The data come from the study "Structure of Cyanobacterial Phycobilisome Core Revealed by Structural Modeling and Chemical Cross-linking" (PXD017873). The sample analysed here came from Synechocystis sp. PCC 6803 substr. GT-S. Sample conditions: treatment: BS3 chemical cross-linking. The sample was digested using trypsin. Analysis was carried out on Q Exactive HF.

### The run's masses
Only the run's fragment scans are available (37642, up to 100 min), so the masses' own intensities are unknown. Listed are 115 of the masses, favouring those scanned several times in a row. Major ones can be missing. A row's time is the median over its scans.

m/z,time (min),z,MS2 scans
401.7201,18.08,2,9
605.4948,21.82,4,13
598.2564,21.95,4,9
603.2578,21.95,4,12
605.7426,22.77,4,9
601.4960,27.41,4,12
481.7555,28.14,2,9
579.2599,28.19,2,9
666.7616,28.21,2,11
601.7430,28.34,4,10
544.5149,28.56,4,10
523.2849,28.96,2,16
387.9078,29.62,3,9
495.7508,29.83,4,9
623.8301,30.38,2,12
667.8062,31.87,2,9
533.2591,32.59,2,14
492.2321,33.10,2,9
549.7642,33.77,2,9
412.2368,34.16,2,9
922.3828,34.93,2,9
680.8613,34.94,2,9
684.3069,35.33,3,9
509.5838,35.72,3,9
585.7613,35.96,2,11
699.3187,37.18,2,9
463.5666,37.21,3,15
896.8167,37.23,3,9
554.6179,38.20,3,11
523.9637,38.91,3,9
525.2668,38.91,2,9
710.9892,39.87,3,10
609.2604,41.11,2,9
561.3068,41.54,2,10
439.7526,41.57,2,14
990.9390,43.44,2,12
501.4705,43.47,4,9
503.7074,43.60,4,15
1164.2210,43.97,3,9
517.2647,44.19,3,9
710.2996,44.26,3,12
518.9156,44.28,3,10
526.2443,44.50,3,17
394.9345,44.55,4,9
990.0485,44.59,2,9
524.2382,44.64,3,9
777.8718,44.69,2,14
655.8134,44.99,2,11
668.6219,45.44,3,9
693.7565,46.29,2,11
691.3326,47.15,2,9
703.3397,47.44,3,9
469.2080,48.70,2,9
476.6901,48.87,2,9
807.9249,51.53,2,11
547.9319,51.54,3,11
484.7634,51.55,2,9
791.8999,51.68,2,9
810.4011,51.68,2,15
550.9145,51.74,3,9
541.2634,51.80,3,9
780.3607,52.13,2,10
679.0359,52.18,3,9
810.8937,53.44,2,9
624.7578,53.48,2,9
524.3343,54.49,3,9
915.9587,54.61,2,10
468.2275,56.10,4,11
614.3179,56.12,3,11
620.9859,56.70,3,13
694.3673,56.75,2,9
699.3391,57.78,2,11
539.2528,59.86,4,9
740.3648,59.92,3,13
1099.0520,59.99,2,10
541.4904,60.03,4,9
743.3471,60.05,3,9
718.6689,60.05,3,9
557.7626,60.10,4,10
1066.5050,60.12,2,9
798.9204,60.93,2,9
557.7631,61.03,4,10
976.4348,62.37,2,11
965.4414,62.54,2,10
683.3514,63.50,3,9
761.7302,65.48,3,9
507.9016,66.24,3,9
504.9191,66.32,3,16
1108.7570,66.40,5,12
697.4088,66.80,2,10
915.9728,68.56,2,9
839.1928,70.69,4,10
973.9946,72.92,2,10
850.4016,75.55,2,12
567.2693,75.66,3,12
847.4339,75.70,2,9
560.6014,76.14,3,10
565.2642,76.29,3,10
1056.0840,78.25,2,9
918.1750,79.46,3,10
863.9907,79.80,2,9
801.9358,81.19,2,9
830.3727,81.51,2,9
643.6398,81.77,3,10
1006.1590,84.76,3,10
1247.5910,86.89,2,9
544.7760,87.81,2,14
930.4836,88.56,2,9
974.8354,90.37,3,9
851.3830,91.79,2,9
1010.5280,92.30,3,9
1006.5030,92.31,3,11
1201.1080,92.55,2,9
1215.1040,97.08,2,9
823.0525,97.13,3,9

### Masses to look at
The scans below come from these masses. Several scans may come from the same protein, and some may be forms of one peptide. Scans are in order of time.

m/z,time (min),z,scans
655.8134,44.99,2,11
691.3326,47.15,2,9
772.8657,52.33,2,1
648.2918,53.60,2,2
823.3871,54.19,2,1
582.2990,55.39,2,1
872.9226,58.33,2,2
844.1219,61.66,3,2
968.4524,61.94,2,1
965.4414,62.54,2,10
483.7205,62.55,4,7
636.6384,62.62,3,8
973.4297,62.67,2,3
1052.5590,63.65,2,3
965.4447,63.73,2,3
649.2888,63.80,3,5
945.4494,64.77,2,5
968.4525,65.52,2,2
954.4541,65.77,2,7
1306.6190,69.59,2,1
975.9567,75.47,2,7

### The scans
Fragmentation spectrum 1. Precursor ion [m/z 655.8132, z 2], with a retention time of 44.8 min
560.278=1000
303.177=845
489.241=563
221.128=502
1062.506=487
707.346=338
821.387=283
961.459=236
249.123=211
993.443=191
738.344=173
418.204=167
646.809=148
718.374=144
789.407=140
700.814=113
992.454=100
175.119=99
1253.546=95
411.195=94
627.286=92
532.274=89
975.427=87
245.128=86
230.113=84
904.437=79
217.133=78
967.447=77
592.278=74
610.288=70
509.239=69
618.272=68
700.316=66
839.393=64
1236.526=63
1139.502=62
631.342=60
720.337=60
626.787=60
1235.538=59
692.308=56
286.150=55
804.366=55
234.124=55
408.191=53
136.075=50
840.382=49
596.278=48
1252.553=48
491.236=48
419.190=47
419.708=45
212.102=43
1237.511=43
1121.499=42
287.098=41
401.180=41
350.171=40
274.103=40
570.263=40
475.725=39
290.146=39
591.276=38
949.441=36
Interpreted peaks:
| m/z | ion |
|---|---|
| 175.119 | y1 |
| 290.146 | y2 |
| 419.190 | y3 |
| 532.274 | y4 |
| 631.342 | y5 |
| 718.374 | y6 |
| 789.407 | y7 |
| 904.437 | y8 |
| 961.459 | y9 |
| 1062.506 | y10 |
| 249.123 | b2 |
| 350.171 | b3 |
| 401.180 | y3-H2O |
| 221.128 | a2 |
| 646.809 | precursor-H2O++ |
| 274.103 | int TGD |
Leading candidate: TFTGDASVLEDR - 99%
Protein: C-phycocyanin beta subunit (cpcB, Q54714)

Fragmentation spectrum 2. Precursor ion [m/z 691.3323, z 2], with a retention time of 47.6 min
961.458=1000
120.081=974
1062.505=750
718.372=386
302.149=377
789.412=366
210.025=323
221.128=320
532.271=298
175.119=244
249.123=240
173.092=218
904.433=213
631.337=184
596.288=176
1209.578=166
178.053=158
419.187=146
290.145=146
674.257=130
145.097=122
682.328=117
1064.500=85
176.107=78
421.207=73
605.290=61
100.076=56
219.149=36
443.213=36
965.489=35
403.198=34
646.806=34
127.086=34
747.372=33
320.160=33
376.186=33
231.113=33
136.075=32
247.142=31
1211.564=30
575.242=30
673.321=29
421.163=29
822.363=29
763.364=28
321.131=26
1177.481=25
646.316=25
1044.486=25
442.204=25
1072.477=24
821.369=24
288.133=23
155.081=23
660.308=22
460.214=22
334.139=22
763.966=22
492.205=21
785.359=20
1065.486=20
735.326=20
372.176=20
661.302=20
Relative to scan 1, the neutral mass is about 71.04 Da heavier. The peaks in common include scan 1's y3, y4, y5, y6, y7, y8, y9 and y10. Shifted by that mass: that scan's b2 to 320.160 (b3 here), b3 to 421.207 (b4 here).
Interpreted peaks:
| m/z | ion |
|---|---|
| 175.119 | y1 |
| 290.145 | y2 |
| 419.187 | y3 |
| 532.271 | y4 |
| 631.337 | y5 |
| 718.372 | y6 |
| 789.412 | y7 |
| 904.433 | y8 |
| 961.458 | y9 |
| 1062.505 | y10 |
| 1209.578 | y11 |
| 605.290 | y11++ |
| 173.092 | b2 |
| 320.160 | b3 |
| 421.207 | b4 |
| 1044.486 | y10-H2O |
| 596.288 | y11-H2O++ |
| 646.806 | y12-H2O++ |
| 155.081 | b2-H2O |
| 302.149 | b3-H2O |
| 403.198 | b4-H2O |
| 460.214 | b5-H2O |
| 575.242 | b6-H2O |
| 145.097 | a2 |
| 682.328 | precursor-H2O++ |
| 221.128 | int TF-CO |
| 231.113 | int TF-H2O |
| 249.123 | int TF |
| 120.081 | immonium F |
Leading candidate: ATFTGDASVLEDR - 99%
Protein: C-phycocyanin beta subunit (cpcB, Q54714)

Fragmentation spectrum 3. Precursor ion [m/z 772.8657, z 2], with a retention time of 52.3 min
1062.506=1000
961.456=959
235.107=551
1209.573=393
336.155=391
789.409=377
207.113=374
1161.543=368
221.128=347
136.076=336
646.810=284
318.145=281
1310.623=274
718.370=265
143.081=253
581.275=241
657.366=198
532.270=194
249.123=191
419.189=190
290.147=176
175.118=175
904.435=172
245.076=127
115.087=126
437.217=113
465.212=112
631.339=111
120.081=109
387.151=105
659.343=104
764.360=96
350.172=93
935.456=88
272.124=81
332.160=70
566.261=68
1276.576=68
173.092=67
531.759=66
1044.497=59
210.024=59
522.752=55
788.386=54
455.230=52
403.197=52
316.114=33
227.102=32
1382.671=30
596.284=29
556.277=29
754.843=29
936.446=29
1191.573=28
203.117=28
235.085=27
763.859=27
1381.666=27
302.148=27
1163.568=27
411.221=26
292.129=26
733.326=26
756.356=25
Against scan 2, this peptide measures about 163.07 Da heavier. The peaks in common include scan 2's y4, y5, y6, y7, y8, y9, y10 and y11. Shifted by that mass: scan 2's b2 to 336.155 (b3 here).
Interpreted peaks:
| m/z | ion |
|---|---|
| 175.118 | y1 |
| 290.147 | y2 |
| 419.189 | y3 |
| 532.270 | y4 |
| 631.339 | y5 |
| 718.370 | y6 |
| 789.409 | y7 |
| 904.435 | y8 |
| 961.456 | y9 |
| 1062.506 | y10 |
| 531.759 | y10++ |
| 1209.573 | y11 |
| 1310.623 | y12 |
| 1381.666 | y13 |
| 235.107 | b2 |
| 336.155 | b3 |
| 1044.497 | y10-H2O |
| 522.752 | y10-H2O++ |
| 1191.573 | y11-H2O |
| 596.284 | y11-H2O++ |
| 646.810 | y12-H2O++ |
| 318.145 | b3-H2O |
| 465.212 | b4-H2O |
| 566.261 | b5-H2O |
| 207.113 | a2 |
| 763.859 | precursor-H2O++ |
| 764.360 | precursor-NH3++ |
| 173.092 | int AT |
| 221.128 | int TF-CO |
| 245.076 | int ED |
| 249.123 | int TF |
| 332.160 | int TFT-H2O |
| 350.172 | int TFT |
| 120.081 | immonium F |
| 136.076 | immonium Y |
| 1382.671 | y13 iso1 |
Leading candidate: YATFTGDASVLEDR - 99%
Protein: C-phycocyanin beta subunit (cpcB, Q54714)

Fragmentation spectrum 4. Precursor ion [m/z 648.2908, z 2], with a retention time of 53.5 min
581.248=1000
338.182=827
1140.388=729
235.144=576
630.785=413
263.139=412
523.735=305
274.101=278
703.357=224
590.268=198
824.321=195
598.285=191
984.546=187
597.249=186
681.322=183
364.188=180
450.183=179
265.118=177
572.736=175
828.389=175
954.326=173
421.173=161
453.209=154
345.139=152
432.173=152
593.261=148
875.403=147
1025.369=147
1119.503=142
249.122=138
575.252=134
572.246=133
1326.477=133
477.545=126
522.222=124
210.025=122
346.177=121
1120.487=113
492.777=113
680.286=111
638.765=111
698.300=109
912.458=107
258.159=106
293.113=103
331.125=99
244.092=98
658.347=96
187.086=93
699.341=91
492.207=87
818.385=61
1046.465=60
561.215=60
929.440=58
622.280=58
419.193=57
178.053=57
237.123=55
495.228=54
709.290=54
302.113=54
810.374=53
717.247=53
Interpreted peaks:
| m/z | ion |
|---|---|
| 450.183 | y5 |
| 597.249 | y6 |
| 698.300 | y7 |
| 263.139 | b2 |
| 364.188 | b3 |
| 598.285 | b5 |
| 699.341 | b6 |
| 1119.503 | b10 |
| 274.101 | y3-H2O |
| 331.125 | y4-H2O |
| 432.173 | y5-H2O |
| 680.286 | y7-H2O |
| 346.177 | b3-H2O |
| 681.322 | b6-H2O |
| 828.389 | b7-H2O |
| 929.440 | b8-H2O |
| 235.144 | a2 |
| 244.092 | int GDA |
| 345.139 | int TGDA |
| 421.173 | int FTGD |
Leading candidate: YVTYATFTGDAS - 99%
Protein: C-phycocyanin beta subunit (cpcB, Q54714)

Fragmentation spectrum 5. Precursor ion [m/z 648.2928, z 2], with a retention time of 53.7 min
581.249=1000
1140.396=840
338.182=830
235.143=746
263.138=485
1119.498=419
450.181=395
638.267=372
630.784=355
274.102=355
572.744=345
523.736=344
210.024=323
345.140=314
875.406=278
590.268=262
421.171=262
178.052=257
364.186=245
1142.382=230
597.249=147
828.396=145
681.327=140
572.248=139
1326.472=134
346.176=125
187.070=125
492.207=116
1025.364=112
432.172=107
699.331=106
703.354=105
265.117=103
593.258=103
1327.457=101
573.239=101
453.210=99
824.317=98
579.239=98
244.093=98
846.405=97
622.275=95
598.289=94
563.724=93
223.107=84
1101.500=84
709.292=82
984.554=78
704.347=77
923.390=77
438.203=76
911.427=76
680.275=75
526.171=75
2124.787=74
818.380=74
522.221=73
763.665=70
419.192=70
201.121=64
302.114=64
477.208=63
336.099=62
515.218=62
The same precursor as scan 4 and at about the same time. Shared peaks include scan 4's b2, b3, b5, b6, b10, y5 and y6.
Interpreted peaks:
| m/z | ion |
|---|---|
| 450.181 | y5 |
| 597.249 | y6 |
| 263.138 | b2 |
| 364.186 | b3 |
| 598.289 | b5 |
| 699.331 | b6 |
| 846.405 | b7 |
| 1119.498 | b10 |
| 274.102 | y3-H2O |
| 432.172 | y5-H2O |
| 579.239 | y6-H2O |
| 680.275 | y7-H2O |
| 346.176 | b3-H2O |
| 681.327 | b6-H2O |
| 828.396 | b7-H2O |
| 1101.500 | b10-H2O |
| 235.143 | a2 |
| 244.093 | int GDA |
| 345.140 | int TGDA |
| 421.171 | int FTGD |
Leading candidate: YVTYATFTGDAS - 99%
Protein: C-phycocyanin beta subunit (cpcB, Q54714)

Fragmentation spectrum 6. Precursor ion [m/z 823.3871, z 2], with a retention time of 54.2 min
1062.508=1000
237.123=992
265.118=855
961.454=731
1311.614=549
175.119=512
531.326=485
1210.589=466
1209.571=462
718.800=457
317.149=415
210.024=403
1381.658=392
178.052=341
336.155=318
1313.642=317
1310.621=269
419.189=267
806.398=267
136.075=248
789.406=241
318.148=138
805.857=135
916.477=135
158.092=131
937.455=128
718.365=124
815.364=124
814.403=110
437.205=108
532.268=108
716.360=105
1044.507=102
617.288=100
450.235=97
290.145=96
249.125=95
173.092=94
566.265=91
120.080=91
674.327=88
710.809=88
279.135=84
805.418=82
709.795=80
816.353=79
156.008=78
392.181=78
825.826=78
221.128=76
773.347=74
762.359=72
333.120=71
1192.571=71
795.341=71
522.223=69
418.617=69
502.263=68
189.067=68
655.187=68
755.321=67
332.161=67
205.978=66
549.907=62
Compared with scan 3, this peptide measures about 101.04 Da heavier. The peaks in common include scan 3's y4, y6, y7, y9, y10, y11, y12 and y13. Moved by the same mass: scan 3's b2 to 336.155 (b3 here), b3 to 437.205 (b4 here).
Interpreted peaks:
| m/z | ion |
|---|---|
| 175.119 | y1 |
| 290.145 | y2 |
| 419.189 | y3 |
| 532.268 | y4 |
| 718.365 | y6 |
| 789.406 | y7 |
| 961.454 | y9 |
| 1062.508 | y10 |
| 1209.571 | y11 |
| 1310.621 | y12 |
| 1381.658 | y13 |
| 265.118 | b2 |
| 336.155 | b3 |
| 437.205 | b4 |
| 158.092 | y1-NH3 |
| 1044.507 | y10-H2O |
| 318.148 | b3-H2O |
| 566.265 | b5-H2O |
| 237.123 | a2 |
| 173.092 | int AT |
| 221.128 | int TF-CO |
| 249.125 | int TF |
| 120.080 | immonium F |
| 136.075 | immonium Y |
Leading candidate: TYATFTGDASVLEDR - 99%
Protein: C-phycocyanin beta subunit (cpcB, Q54714)

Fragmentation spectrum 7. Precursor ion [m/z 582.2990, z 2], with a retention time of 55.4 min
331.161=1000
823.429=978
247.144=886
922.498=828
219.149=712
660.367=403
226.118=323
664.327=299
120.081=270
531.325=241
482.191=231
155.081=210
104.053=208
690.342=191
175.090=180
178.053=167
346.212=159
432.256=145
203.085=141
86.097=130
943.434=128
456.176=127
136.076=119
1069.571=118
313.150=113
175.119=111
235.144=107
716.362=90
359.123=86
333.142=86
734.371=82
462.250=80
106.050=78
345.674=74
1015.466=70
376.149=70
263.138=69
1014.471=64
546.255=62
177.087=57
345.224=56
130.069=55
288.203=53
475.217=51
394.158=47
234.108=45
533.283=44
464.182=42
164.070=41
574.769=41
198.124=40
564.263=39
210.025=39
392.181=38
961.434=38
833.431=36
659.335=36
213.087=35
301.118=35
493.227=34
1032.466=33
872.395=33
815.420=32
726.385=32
Interpreted peaks:
| m/z | ion |
|---|---|
| 106.050 | y1 |
| 177.087 | y2 |
| 234.108 | y3 |
| 331.161 | y4 |
| 394.158 | b3 |
| 493.227 | b4 |
| 564.263 | b5 |
| 734.371 | b7 |
| 833.431 | b8 |
| 313.150 | y4-H2O |
| 213.087 | b2-H2O |
| 376.149 | b3-H2O |
| 475.217 | b4-H2O |
| 546.255 | b5-H2O |
| 659.335 | b6-H2O |
| 716.362 | b7-H2O |
| 815.420 | b8-H2O |
| 226.118 | int PGA |
| 86.097 | immonium L/I |
| 136.076 | immonium Y |
Leading candidate: ETYVALGVPGAS - 99%
Protein: C-phycocyanin beta subunit (cpcB, Q54714)

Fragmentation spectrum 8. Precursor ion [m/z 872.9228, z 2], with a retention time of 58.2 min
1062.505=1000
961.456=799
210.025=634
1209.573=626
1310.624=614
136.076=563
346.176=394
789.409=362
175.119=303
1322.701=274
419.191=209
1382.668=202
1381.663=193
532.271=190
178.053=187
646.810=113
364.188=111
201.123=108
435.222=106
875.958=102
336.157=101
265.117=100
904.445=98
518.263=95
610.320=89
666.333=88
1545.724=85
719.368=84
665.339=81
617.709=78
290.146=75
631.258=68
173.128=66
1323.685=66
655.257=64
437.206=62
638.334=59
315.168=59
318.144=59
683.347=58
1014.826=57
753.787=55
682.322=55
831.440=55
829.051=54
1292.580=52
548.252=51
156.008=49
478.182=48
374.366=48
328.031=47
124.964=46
Compared with scan 6, this peptide measures about 99.07 Da heavier. Shared peaks include that scan's y3, y4, y7, y9, y10, y11, y12 and y13. Moved by the same mass: that scan's b2 to 364.188 (b3 here), b3 to 435.222 (b4 here).
Interpreted peaks:
| m/z | ion |
|---|---|
| 175.119 | y1 |
| 290.146 | y2 |
| 419.191 | y3 |
| 532.271 | y4 |
| 789.409 | y7 |
| 904.445 | y8 |
| 961.456 | y9 |
| 1062.505 | y10 |
| 1209.573 | y11 |
| 1310.624 | y12 |
| 1381.663 | y13 |
| 201.123 | b2 |
| 364.188 | b3 |
| 435.222 | b4 |
| 683.347 | b6 |
| 646.810 | y12-H2O++ |
| 682.322 | y13-H2O++ |
| 346.176 | b3-H2O |
| 518.263 | b5-H2O |
| 173.128 | a2 |
| 265.117 | int TY |
| 318.144 | int TYA-H2O |
| 336.157 | int TYA |
| 437.206 | int TYAT |
| 136.076 | immonium Y |
| 1382.668 | y13 iso1 |
Leading candidate: VTYATFTGDASVLEDR - 99%
Protein: C-phycocyanin beta subunit (cpcB, Q54714)

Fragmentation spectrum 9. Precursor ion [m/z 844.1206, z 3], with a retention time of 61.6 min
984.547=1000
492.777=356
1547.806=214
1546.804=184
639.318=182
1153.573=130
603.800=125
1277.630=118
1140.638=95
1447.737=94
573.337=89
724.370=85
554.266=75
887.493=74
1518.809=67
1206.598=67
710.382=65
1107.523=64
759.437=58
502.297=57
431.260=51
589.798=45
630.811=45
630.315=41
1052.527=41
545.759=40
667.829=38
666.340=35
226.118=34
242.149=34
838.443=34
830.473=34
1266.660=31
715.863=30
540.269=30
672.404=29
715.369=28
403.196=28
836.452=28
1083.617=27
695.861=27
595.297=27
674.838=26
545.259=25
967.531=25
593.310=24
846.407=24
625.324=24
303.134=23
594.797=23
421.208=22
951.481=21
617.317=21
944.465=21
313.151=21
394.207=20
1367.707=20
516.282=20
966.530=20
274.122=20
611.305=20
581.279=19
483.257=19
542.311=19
Interpreted peaks:
| m/z | ion |
|---|---|
| 431.260 | y4 |
| 502.297 | y5 |
| 573.337 | y6 |
| 672.404 | y7 |
| 759.437 | y8 |
| 830.473 | y9 |
| 887.493 | y10 |
| 984.547 | y11 |
| 492.777 | y11++ |
| 1083.617 | y12 |
| 542.311 | y12++ |
| 1140.638 | y13 |
| 274.122 | b2 |
| 944.465 | b8 |
| 1107.523 | b9 |
| 554.266 | b9++ |
| 1206.598 | b10 |
| 603.800 | b10++ |
| 1277.630 | b11 |
| 639.318 | b11++ |
| 695.861 | b12++ |
| 1447.737 | b13 |
| 724.370 | b13++ |
| 1546.804 | b14 |
| 966.530 | y11-H2O |
| 545.259 | b9-H2O++ |
| 594.797 | b10-H2O++ |
| 630.315 | b11-H2O++ |
| 630.811 | b11-NH3++ |
| 715.369 | b13-H2O++ |
| 715.863 | b13-NH3++ |
| 1518.809 | a14 |
| 838.443 | precursor-NH3+++ |
| 226.118 | int PGA |
| 242.149 | int ALG |
| 313.151 | int PGAS |
| 483.257 | int PGASVA |
| 595.297 | b10-H2O++ iso1 |
| 1547.806 | b14 iso1 |
Leading candidate: C(+57.02)LNGLRETYVALGVPGASVAAGVQK - 99%
Protein: C-phycocyanin beta subunit (cpcB, Q54714)
Likely interfering peptide: VGYTITTDGLDQLYK, charge 2, m/z 843.93; its peaks: b4 421.208, y7 836.452, y8 951.481, y9 1052.527, y10 1153.573, y11 1266.660, y12 1367.707

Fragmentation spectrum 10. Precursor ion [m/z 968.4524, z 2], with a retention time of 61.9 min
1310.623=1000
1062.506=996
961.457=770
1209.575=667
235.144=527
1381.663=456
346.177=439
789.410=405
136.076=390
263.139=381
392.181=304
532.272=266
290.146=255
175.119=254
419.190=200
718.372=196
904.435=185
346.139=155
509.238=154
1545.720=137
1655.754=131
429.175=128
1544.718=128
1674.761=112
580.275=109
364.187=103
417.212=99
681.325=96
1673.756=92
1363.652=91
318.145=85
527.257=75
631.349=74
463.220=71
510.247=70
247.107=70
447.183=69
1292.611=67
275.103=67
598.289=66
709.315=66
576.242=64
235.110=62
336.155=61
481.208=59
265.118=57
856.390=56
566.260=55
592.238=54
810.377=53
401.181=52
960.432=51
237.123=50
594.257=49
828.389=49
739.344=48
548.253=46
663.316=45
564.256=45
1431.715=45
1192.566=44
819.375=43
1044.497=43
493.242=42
Relative to scan 8, this peptide measures about 191.06 Da heavier. Shared peaks include that scan's y4, y7, y8, y9, y10, y11, y12 and y13. Moved by the same mass: that scan's b2 to 392.181 (b3 here).
Interpreted peaks:
| m/z | ion |
|---|---|
| 175.119 | y1 |
| 290.146 | y2 |
| 419.190 | y3 |
| 532.272 | y4 |
| 718.372 | y6 |
| 789.410 | y7 |
| 904.435 | y8 |
| 961.457 | y9 |
| 1062.506 | y10 |
| 1209.575 | y11 |
| 1310.623 | y12 |
| 1381.663 | y13 |
| 1544.718 | y14 |
| 1673.756 | y15 |
| 263.139 | b2 |
| 392.181 | b3 |
| 401.181 | y3-H2O |
| 1044.497 | y10-H2O |
| 1292.611 | y12-H2O |
| 1363.652 | y13-H2O |
| 1655.754 | y15-H2O |
| 709.315 | b6-H2O |
| 856.390 | b7-H2O |
| 235.144 | a2 |
| 364.187 | a3 |
| 235.110 | int YA |
| 318.145 | int YAT-H2O |
| 336.155 | int YAT |
| 463.220 | int VT(+27.99)YA |
| 136.076 | immonium Y |
| 1545.720 | y14 iso1 |
| 1674.761 | y15 iso1 |
Leading candidate: YVT(+27.99)YATFTGDASVLEDR - 90%
Protein: C-phycocyanin beta subunit (cpcB, Q54714)

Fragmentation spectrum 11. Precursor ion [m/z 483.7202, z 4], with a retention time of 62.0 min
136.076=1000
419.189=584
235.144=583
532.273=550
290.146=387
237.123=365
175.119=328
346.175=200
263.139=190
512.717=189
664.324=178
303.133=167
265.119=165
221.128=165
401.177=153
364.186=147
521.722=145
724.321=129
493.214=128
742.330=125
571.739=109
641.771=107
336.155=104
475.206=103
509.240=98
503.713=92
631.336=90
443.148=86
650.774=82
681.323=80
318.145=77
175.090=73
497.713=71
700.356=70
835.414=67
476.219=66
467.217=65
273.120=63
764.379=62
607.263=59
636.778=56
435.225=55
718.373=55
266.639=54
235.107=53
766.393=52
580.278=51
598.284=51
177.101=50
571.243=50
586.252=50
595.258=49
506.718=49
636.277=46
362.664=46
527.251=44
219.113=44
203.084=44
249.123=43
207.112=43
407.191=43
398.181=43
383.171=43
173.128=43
Compared with scan 10, this peptide measures about 4.04 Da lighter. Recurring here: scan 10's b2, y1, y2, y3, y4 and y6.
Interpreted peaks:
| m/z | ion |
|---|---|
| 175.119 | y1 |
| 290.146 | y2 |
| 419.189 | y3 |
| 532.273 | y4 |
| 266.639 | y4++ |
| 631.336 | y5 |
| 718.373 | y6 |
| 493.214 | y9++ |
| 263.139 | b2 |
| 364.186 | b3 |
| 527.251 | b4 |
| 598.284 | b5 |
| 273.120 | y2-NH3 |
| 401.177 | y3-H2O |
| 700.356 | y6-H2O |
| 346.175 | b3-H2O |
| 509.240 | b4-H2O |
| 580.278 | b5-H2O |
| 681.323 | b6-H2O |
| 235.144 | a2 |
| 207.112 | int YA-CO |
| 221.128 | int TF-CO |
| 235.107 | int YA |
| 237.123 | int TY-CO |
| 249.123 | int TF |
| 265.119 | int TY |
| 318.145 | int TYA-H2O |
| 336.155 | int TYA |
| 407.191 | int TFTG |
| 435.225 | int VTYA |
| 136.076 | immonium Y |
Leading candidate: YVTYATFTGDASVLEDR plus an aluminium ion in place of three protons (+23.958 Da), site not determined - 90%
Protein: C-phycocyanin beta subunit (cpcB, Q54714)

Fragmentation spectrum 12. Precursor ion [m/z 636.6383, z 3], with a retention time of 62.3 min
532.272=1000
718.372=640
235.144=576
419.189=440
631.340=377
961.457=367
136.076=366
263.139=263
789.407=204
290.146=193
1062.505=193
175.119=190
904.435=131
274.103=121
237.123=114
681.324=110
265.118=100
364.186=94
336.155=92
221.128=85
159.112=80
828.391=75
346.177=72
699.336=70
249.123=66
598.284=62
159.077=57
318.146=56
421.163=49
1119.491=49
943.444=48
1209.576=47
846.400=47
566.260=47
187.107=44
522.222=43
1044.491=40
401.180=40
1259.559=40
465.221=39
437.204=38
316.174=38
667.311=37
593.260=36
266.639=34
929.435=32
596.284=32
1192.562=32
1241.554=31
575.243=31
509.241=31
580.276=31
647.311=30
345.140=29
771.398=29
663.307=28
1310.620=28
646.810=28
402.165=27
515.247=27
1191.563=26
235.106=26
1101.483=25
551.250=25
Relative to scan 11, the neutral mass is about 23.96 Da lighter. The peaks in common include scan 11's b5, y1, y2, y3, y4, y4++, y5 and y6.
Interpreted peaks:
| m/z | ion |
|---|---|
| 175.119 | y1 |
| 290.146 | y2 |
| 419.189 | y3 |
| 532.272 | y4 |
| 266.639 | y4++ |
| 631.340 | y5 |
| 316.174 | y5++ |
| 718.372 | y6 |
| 789.407 | y7 |
| 904.435 | y8 |
| 961.457 | y9 |
| 1062.505 | y10 |
| 1209.576 | y11 |
| 1310.620 | y12 |
| 263.139 | b2 |
| 364.186 | b3 |
| 598.284 | b5 |
| 699.336 | b6 |
| 846.400 | b7 |
| 1119.491 | b10 |
| 401.180 | y3-H2O |
| 402.165 | y3-NH3 |
| 515.247 | y4-NH3 |
| 771.398 | y7-H2O |
| 943.444 | y9-H2O |
| 1044.491 | y10-H2O |
| 1191.563 | y11-H2O |
| 596.284 | y11-H2O++ |
| 646.810 | y12-H2O++ |
| 346.177 | b3-H2O |
| 509.241 | b4-H2O |
| 580.276 | b5-H2O |
| 681.324 | b6-H2O |
| 828.391 | b7-H2O |
| 929.435 | b8-H2O |
| 1101.483 | b10-H2O |
| 1259.559 | b12-H2O |
| 235.144 | a2 |
| 159.077 | int TG |
| 159.112 | int SV-CO |
| 187.107 | int SV |
| 221.128 | int TF-CO |
| 235.106 | int YA |
| 237.123 | int TY-CO |
| 249.123 | int TF |
| 265.118 | int TY |
| 274.103 | int TGD |
| 318.146 | int TYA-H2O |
| 336.155 | int TYA |
| 345.140 | int TGDA |
| 437.204 | int TYAT |
| 136.076 | immonium Y |
| 647.311 | y12-H2O++ iso1 |
| 1192.562 | y11-H2O iso1 |
Leading candidate: YVTYATFTGDASVLEDR - 99%
Protein: C-phycocyanin beta subunit (cpcB, Q54714)

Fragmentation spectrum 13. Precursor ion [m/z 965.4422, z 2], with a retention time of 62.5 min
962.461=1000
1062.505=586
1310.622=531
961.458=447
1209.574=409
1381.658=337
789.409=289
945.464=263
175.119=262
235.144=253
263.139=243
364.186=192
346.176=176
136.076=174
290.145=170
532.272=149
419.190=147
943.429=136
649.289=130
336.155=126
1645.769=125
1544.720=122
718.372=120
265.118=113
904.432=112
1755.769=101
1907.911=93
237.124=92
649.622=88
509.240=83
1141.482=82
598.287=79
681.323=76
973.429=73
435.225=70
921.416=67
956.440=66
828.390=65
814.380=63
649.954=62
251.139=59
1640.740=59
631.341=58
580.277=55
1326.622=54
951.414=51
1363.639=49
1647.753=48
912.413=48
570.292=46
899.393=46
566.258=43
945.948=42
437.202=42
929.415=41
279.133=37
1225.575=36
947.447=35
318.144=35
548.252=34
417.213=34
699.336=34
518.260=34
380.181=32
Interpreted peaks: no assignments
Leading candidate: no confident match

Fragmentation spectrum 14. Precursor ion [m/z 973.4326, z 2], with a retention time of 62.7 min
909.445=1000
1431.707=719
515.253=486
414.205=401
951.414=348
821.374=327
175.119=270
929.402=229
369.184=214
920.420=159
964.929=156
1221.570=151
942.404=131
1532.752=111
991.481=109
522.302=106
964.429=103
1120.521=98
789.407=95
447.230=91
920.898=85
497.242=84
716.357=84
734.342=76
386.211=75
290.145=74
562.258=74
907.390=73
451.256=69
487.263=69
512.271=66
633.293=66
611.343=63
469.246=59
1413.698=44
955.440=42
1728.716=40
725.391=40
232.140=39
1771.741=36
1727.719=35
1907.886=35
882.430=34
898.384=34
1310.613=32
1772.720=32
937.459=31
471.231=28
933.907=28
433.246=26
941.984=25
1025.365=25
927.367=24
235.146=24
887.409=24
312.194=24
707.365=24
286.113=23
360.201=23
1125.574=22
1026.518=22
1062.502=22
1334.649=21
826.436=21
Interpreted peaks: no assignments
Leading candidate: unassigned

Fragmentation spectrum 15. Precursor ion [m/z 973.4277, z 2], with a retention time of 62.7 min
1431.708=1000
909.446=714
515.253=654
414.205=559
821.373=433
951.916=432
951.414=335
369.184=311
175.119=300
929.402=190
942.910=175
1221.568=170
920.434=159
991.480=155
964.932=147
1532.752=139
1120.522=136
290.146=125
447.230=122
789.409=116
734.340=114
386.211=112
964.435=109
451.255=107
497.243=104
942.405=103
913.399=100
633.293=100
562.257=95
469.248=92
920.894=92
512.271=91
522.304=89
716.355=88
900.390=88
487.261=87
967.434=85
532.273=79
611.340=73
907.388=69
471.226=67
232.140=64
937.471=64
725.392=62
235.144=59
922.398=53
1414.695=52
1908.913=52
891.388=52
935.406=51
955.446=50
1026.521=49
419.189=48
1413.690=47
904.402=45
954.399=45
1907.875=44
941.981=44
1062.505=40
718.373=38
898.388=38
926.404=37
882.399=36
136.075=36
Interpreted peaks:
| m/z | ion |
|---|---|
| 175.119 | y1 |
| 290.146 | y2 |
| 419.189 | y3 |
| 532.273 | y4 |
| 718.373 | y6 |
| 789.409 | y7 |
| 235.144 | a2 |
| 964.435 | precursor-H2O++ |
| 136.075 | immonium Y |
| 964.932 | precursor-H2O++ iso1 |
Leading candidate: YVTYATFTGDASVLEDR with a potassium ion in place of a proton (+37.956 Da); the site is not settled - 40%
Protein: C-phycocyanin beta subunit (cpcB, Q54714), if the peptide is right

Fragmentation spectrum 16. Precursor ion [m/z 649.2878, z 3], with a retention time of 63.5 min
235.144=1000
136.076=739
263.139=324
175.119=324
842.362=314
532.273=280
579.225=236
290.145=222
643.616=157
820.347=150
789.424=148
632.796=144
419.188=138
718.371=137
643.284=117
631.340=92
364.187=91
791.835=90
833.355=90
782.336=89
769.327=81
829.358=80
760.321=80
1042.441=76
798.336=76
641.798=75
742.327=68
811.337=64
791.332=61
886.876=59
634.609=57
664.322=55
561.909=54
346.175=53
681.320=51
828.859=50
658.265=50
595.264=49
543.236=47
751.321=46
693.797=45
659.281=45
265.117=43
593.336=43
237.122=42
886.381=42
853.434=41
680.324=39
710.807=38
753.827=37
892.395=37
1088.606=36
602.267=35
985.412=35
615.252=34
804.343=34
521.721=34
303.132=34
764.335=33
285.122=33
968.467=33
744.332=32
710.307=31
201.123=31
Compared with scan 12, the neutral mass is about 37.95 Da heavier. Recurring here: that scan's b2, b3, y1, y2, y3, y4, y5 and y6.
Interpreted peaks:
| m/z | ion |
|---|---|
| 175.119 | y1 |
| 290.145 | y2 |
| 419.188 | y3 |
| 532.273 | y4 |
| 631.340 | y5 |
| 718.371 | y6 |
| 710.307 | y13++ |
| 791.835 | y14++ |
| 842.362 | y15++ |
| 561.909 | y15+++ |
| 263.139 | b2 |
| 364.187 | b3 |
| 615.252 | y11-H2O++ |
| 833.355 | y15-H2O++ |
| 346.175 | b3-H2O |
| 681.320 | b6-H2O |
| 235.144 | a2 |
| 643.284 | precursor-H2O+++ |
| 643.616 | precursor-NH3+++ |
| 201.123 | int VT |
| 237.122 | int TY-CO |
| 265.117 | int TY |
| 136.076 | immonium Y |
| 710.807 | y13++ iso1 |
Leading candidate: YVTYATFTGDASVLEDR, carrying a calcium ion in place of two protons (+37.947 Da) at an undetermined site - 90%
Protein: C-phycocyanin beta subunit (cpcB, Q54714)

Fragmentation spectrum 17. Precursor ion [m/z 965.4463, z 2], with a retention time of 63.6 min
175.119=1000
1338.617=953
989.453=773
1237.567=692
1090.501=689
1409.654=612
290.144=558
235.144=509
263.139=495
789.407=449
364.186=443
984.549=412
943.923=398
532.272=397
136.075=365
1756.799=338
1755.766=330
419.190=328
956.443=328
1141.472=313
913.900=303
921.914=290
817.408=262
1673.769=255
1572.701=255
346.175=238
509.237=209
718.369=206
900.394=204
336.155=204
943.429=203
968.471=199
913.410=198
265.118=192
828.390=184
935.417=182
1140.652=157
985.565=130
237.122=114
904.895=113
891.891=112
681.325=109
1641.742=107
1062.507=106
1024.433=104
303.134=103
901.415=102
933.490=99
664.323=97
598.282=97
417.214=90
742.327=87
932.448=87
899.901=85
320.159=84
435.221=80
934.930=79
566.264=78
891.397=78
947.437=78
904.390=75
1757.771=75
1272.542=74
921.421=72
Relative to scan 12, this peptide measures about 21.98 Da heavier. Shared peaks include scan 12's b3, b5, y1, y2, y3, y4, y6 and y7. Shifted by that mass: scan 12's b10 to 1141.472.
Interpreted peaks:
| m/z | ion |
|---|---|
| 175.119 | y1 |
| 290.144 | y2 |
| 419.190 | y3 |
| 532.272 | y4 |
| 718.369 | y6 |
| 789.407 | y7 |
| 263.139 | b2 |
| 364.186 | b3 |
| 598.282 | b5 |
| 947.437 | b8 |
| 1141.472 | b10 |
| 1755.766 | b16 |
| 346.175 | b3-H2O |
| 509.237 | b4-H2O |
| 681.325 | b6-H2O |
| 828.390 | b7-H2O |
| 235.144 | a2 |
| 956.443 | precursor-H2O++ |
| 320.159 | int ATF |
| 336.155 | int TYA |
| 435.221 | int VTYA |
| 136.075 | immonium Y |
Leading candidate: YVTYATFTGDASVLEDR plus a sodium ion in place of a proton (+21.982 Da), site not determined - 90%
Protein: C-phycocyanin beta subunit (cpcB, Q54714)

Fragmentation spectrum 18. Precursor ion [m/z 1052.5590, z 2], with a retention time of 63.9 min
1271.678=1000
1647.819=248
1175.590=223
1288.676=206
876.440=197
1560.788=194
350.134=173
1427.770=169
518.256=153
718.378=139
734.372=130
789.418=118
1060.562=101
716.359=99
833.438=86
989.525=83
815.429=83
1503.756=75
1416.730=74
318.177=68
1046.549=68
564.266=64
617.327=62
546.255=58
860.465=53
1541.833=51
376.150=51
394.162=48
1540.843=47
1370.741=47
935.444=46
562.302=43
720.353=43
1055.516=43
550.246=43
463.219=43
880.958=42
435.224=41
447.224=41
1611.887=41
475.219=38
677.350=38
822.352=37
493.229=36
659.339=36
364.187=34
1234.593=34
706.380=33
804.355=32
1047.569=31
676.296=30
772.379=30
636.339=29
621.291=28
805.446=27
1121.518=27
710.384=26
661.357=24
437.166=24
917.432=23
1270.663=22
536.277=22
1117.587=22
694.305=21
Relative to scan 7, this peptide measures about 940.52 Da heavier. Recurring here: that scan's b3, b4, b5, b7 and b8. Moved by the same mass: that scan's y1 to 1046.549 (y10 here), y2 to 1117.587 (y11 here), y4 to 1271.678 (y13 here).
Interpreted peaks:
| m/z | ion |
|---|---|
| 562.302 | y4 |
| 789.418 | y7 |
| 860.465 | y8 |
| 1046.549 | y10 |
| 1117.587 | y11 |
| 1271.678 | y13 |
| 636.339 | y13++ |
| 1370.741 | y14 |
| 1427.770 | y15 |
| 1540.843 | y16 |
| 1611.887 | y17 |
| 394.162 | b3 |
| 493.229 | b4 |
| 564.266 | b5 |
| 677.350 | b6 |
| 734.372 | b7 |
| 833.438 | b8 |
| 376.150 | b3-H2O |
| 475.219 | b4-H2O |
| 546.255 | b5-H2O |
| 659.339 | b6-H2O |
| 716.359 | b7-H2O |
| 815.429 | b8-H2O |
| 706.380 | a7 |
| 805.446 | a8 |
| 364.187 | int TYV |
| 435.224 | int TYVA |
Leading candidate: ETYVALGVPGASVAAGVQK(+27.99)MK - 90%
Protein: C-phycocyanin beta subunit (cpcB, Q54714)

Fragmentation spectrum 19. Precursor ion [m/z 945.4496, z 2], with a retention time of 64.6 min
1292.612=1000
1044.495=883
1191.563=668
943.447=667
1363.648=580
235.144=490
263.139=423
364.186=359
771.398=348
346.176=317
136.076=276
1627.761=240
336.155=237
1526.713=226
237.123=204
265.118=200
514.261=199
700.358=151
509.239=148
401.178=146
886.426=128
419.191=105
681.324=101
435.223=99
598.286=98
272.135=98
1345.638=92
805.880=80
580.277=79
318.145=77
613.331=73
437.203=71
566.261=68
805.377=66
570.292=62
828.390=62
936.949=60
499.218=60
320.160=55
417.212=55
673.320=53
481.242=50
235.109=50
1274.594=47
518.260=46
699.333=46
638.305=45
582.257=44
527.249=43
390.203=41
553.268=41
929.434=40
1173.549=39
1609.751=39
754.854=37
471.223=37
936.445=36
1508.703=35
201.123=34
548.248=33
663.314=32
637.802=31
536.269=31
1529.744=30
Interpreted peaks: no assignments
Leading candidate: unknown

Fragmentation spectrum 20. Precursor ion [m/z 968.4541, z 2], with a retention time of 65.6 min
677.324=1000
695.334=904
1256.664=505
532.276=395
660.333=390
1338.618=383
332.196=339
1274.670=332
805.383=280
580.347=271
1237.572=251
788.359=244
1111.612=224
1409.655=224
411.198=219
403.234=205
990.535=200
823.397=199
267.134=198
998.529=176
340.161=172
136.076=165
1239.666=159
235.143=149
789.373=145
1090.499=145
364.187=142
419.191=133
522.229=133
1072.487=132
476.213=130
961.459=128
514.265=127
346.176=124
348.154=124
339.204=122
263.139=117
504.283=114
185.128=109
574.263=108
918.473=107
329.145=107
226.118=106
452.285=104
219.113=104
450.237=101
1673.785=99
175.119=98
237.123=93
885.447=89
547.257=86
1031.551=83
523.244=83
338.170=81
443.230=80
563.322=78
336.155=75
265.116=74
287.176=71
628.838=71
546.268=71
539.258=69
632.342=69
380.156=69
The same precursor as scan 10, but 4 min later. A modification may sit on another residue here, which would move the fragments between the two sites. Recurring here: scan 10's b2, y1, y3, y4 and y9.
Interpreted peaks:
| m/z | ion |
|---|---|
| 175.119 | y1 |
| 419.191 | y3 |
| 532.276 | y4 |
| 961.459 | y9 |
| 1090.499 | y10 |
| 1237.572 | y11 |
| 1338.618 | y12 |
| 1409.655 | y13 |
| 263.139 | b2 |
| 364.187 | b3 |
| 514.265 | y4-H2O |
| 1072.487 | y10-H2O |
| 346.176 | b3-H2O |
| 235.143 | a2 |
| 336.155 | int TYA |
| 136.076 | immonium Y |
Leading candidate: YVTYATFT(+27.99)GDASVLEDR - 85%
Protein: C-phycocyanin beta subunit (cpcB, Q54714)

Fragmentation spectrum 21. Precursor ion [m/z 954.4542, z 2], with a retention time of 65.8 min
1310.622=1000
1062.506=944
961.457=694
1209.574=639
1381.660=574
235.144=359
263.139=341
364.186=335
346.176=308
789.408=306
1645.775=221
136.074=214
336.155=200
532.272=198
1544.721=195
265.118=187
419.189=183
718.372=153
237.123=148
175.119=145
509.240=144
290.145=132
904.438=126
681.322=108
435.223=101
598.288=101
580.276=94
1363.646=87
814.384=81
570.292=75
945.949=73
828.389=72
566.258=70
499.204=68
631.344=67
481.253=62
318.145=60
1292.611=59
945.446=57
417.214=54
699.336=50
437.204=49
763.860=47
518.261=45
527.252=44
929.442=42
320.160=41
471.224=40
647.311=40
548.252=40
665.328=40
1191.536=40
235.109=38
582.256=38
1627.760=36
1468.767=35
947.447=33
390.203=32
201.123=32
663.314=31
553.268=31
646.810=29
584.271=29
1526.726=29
Same neutral mass as scan 12, in a different charge state, but 3 min later. Recurring here: scan 12's y5, y6, y7, y8, y9, y10, y11 and y12.
Interpreted peaks:
| m/z | ion |
|---|---|
| 175.119 | y1 |
| 290.145 | y2 |
| 419.189 | y3 |
| 532.272 | y4 |
| 631.344 | y5 |
| 718.372 | y6 |
| 789.408 | y7 |
| 904.438 | y8 |
| 961.457 | y9 |
| 1062.506 | y10 |
| 1209.574 | y11 |
| 1310.622 | y12 |
| 1381.660 | y13 |
| 1544.721 | y14 |
| 1645.775 | y15 |
| 263.139 | b2 |
| 364.186 | b3 |
| 527.252 | b4 |
| 598.288 | b5 |
| 699.336 | b6 |
| 947.447 | b8 |
| 1292.611 | y12-H2O |
| 646.810 | y12-H2O++ |
| 1363.646 | y13-H2O |
| 763.860 | y14-H2O++ |
| 1627.760 | y15-H2O |
| 814.384 | y15-H2O++ |
| 346.176 | b3-H2O |
| 509.240 | b4-H2O |
| 580.276 | b5-H2O |
| 681.322 | b6-H2O |
| 828.389 | b7-H2O |
| 929.442 | b8-H2O |
| 235.144 | a2 |
| 570.292 | a5 |
| 945.446 | precursor-H2O++ |
| 945.949 | precursor-NH3++ |
| 201.123 | int VT |
| 235.109 | int YA |
| 237.123 | int TY-CO |
| 265.118 | int TY |
| 318.145 | int TYA-H2O |
| 320.160 | int ATF |
| 336.155 | int TYA |
| 435.223 | int VTYA |
| 437.204 | int TYAT |
| 136.074 | immonium Y |
| 647.311 | y12-H2O++ iso1 |
Leading candidate: YVTYATFTGDASVLEDR - 99%
Protein: C-phycocyanin beta subunit (cpcB, Q54714)

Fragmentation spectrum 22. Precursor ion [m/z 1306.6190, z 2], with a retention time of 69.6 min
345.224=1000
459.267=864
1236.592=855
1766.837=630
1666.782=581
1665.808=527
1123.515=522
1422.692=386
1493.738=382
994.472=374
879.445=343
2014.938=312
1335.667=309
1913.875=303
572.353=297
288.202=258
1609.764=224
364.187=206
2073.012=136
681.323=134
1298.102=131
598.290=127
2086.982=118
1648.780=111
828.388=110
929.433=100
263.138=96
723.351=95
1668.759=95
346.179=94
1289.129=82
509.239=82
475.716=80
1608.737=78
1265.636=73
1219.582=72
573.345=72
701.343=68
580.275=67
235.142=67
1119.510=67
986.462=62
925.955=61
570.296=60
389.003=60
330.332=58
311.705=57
Compared with scan 21, the neutral mass is about 704.33 Da heavier. Shared peaks include that scan's b2, b3 and b5. Moved by the same mass: scan 21's y1 to 879.445 (y7 here), y2 to 994.472 (y8 here), y3 to 1123.515 (y9 here), y4 to 1236.592 (y10 here), y5 to 1335.667 (y11 here).
Interpreted peaks:
| m/z | ion |
|---|---|
| 288.202 | y2 |
| 345.224 | y3 |
| 459.267 | y4 |
| 572.353 | y5 |
| 723.351 | y6 |
| 879.445 | y7 |
| 994.472 | y8 |
| 1123.515 | y9 |
| 1236.592 | y10 |
| 1335.667 | y11 |
| 1422.692 | y12 |
| 1493.738 | y13 |
| 1608.737 | y14 |
| 1665.808 | y15 |
| 1766.837 | y16 |
| 1913.875 | y17 |
| 2014.938 | y18 |
| 263.138 | b2 |
| 364.187 | b3 |
| 598.290 | b5 |
| 1119.510 | b10 |
| 1219.582 | b22++ |
| 1648.780 | y15-NH3 |
| 346.179 | b3-H2O |
| 509.239 | b4-H2O |
| 580.275 | b5-H2O |
| 681.323 | b6-H2O |
| 828.388 | b7-H2O |
| 929.433 | b8-H2O |
| 986.462 | b9-H2O |
| 235.142 | a2 |
| 570.296 | a5 |
| 1298.102 | precursor-NH3++ |
Leading candidate: YVTYATFTGDASVLEDRC(+47.98)LNGLR - 90%
Protein: C-phycocyanin beta subunit (cpcB, Q54714)

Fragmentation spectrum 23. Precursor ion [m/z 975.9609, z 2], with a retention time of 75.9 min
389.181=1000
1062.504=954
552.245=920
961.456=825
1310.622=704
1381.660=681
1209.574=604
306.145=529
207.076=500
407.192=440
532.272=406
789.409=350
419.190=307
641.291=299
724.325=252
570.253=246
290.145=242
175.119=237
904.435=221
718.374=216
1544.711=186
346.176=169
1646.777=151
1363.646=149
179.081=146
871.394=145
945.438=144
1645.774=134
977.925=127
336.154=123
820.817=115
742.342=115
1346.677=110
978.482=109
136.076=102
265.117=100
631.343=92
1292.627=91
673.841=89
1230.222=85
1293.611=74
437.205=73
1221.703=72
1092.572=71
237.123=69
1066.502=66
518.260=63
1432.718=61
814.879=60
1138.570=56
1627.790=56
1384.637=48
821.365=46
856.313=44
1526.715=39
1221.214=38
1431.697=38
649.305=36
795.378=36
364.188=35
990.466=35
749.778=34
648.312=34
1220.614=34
Compared with scan 21, this peptide measures about 43.01 Da heavier. Shared peaks include that scan's y8, y9, y10, y11, y12, y13, y14 and y15. Shifted by that mass: scan 21's b2 to 306.145, b3 to 407.192, b4 to 570.253, b5 to 641.291, b6 to 742.342.
Interpreted peaks:
| m/z | ion |
|---|---|
| 175.119 | y1 |
| 290.145 | y2 |
| 419.190 | y3 |
| 532.272 | y4 |
| 631.343 | y5 |
| 718.374 | y6 |
| 789.409 | y7 |
| 904.435 | y8 |
| 961.456 | y9 |
| 1062.504 | y10 |
| 1209.574 | y11 |
| 1310.622 | y12 |
| 1381.660 | y13 |
| 1544.711 | y14 |
| 1645.774 | y15 |
| 207.076 | b1 |
| 306.145 | b2 |
| 407.192 | b3 |
| 570.253 | b4 |
| 641.291 | b5 |
| 742.342 | b6 |
| 1363.646 | y13-H2O |
| 1526.715 | y14-H2O |
| 814.879 | y15-NH3++ |
| 389.181 | b3-H2O |
| 552.245 | b4-H2O |
| 724.325 | b6-H2O |
| 871.394 | b7-H2O |
| 179.081 | a1 |
| 237.123 | int TY-CO |
| 265.117 | int TY |
| 336.154 | int TYA |
| 346.176 | int VTY-H2O |
| 364.188 | int VTY |
| 437.205 | int TYAT |
| 136.076 | immonium Y |
| 1646.777 | y15 iso1 |
Leading candidate: (+43.01)-YVTYATFTGDASVLEDR - 90%
Protein: C-phycocyanin beta subunit (cpcB, Q54714)

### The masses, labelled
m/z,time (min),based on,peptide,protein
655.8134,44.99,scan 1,TFTGDASVLEDR,cpcB
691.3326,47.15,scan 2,ATFTGDASVLEDR,cpcB
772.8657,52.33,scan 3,YATFTGDASVLEDR,cpcB
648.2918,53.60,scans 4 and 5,YVTYATFTGDAS,cpcB
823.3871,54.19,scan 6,TYATFTGDASVLEDR,cpcB
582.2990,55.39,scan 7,ETYVALGVPGAS,cpcB
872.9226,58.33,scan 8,VTYATFTGDASVLEDR,cpcB
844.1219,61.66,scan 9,C(+57.02)LNGLRETYVALGVPGASVAAGVQK,cpcB
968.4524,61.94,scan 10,YVT(+27.99)YATFTGDASVLEDR,cpcB
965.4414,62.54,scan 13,not assigned,-
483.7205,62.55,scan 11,YVTYATFTGDASVLEDR + an aluminium ion in place of three protons (+23.958 Da) (site open),cpcB
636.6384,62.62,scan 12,YVTYATFTGDASVLEDR,cpcB
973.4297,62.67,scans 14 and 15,"YVTYATFTGDASVLEDR and a potassium ion in place of a proton (+37.956 Da), position not fixed by the fragments (only a guess)","cpcB, if the peptide is right"
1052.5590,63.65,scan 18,ETYVALGVPGASVAAGVQK(+27.99)MK,cpcB
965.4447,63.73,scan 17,"YVTYATFTGDASVLEDR plus a sodium ion in place of a proton (+21.982 Da), site not determined",cpcB
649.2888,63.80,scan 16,YVTYATFTGDASVLEDR with a calcium ion in place of two protons (+37.947 Da); the site is not settled,cpcB
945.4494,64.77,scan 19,not assigned,-
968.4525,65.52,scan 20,YVTYATFT(+27.99)GDASVLEDR,cpcB
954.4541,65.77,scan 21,YVTYATFTGDASVLEDR,cpcB
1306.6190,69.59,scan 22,YVTYATFTGDASVLEDRC(+47.98)LNGLR,cpcB
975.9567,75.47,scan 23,(+43.01)-YVTYATFTGDASVLEDR,cpcB

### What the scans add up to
- Scans 1, 2, 3, 4, 5, 6, 7, 8, 9, 10, 11, 12, 16, 17, 18, 20, 21, 22 and 23: 11 peptides of C-phycocyanin beta subunit (cpcB, Q54714). These scans cover residues 92-135 of its 172 residues. Scan 15 may belong here too.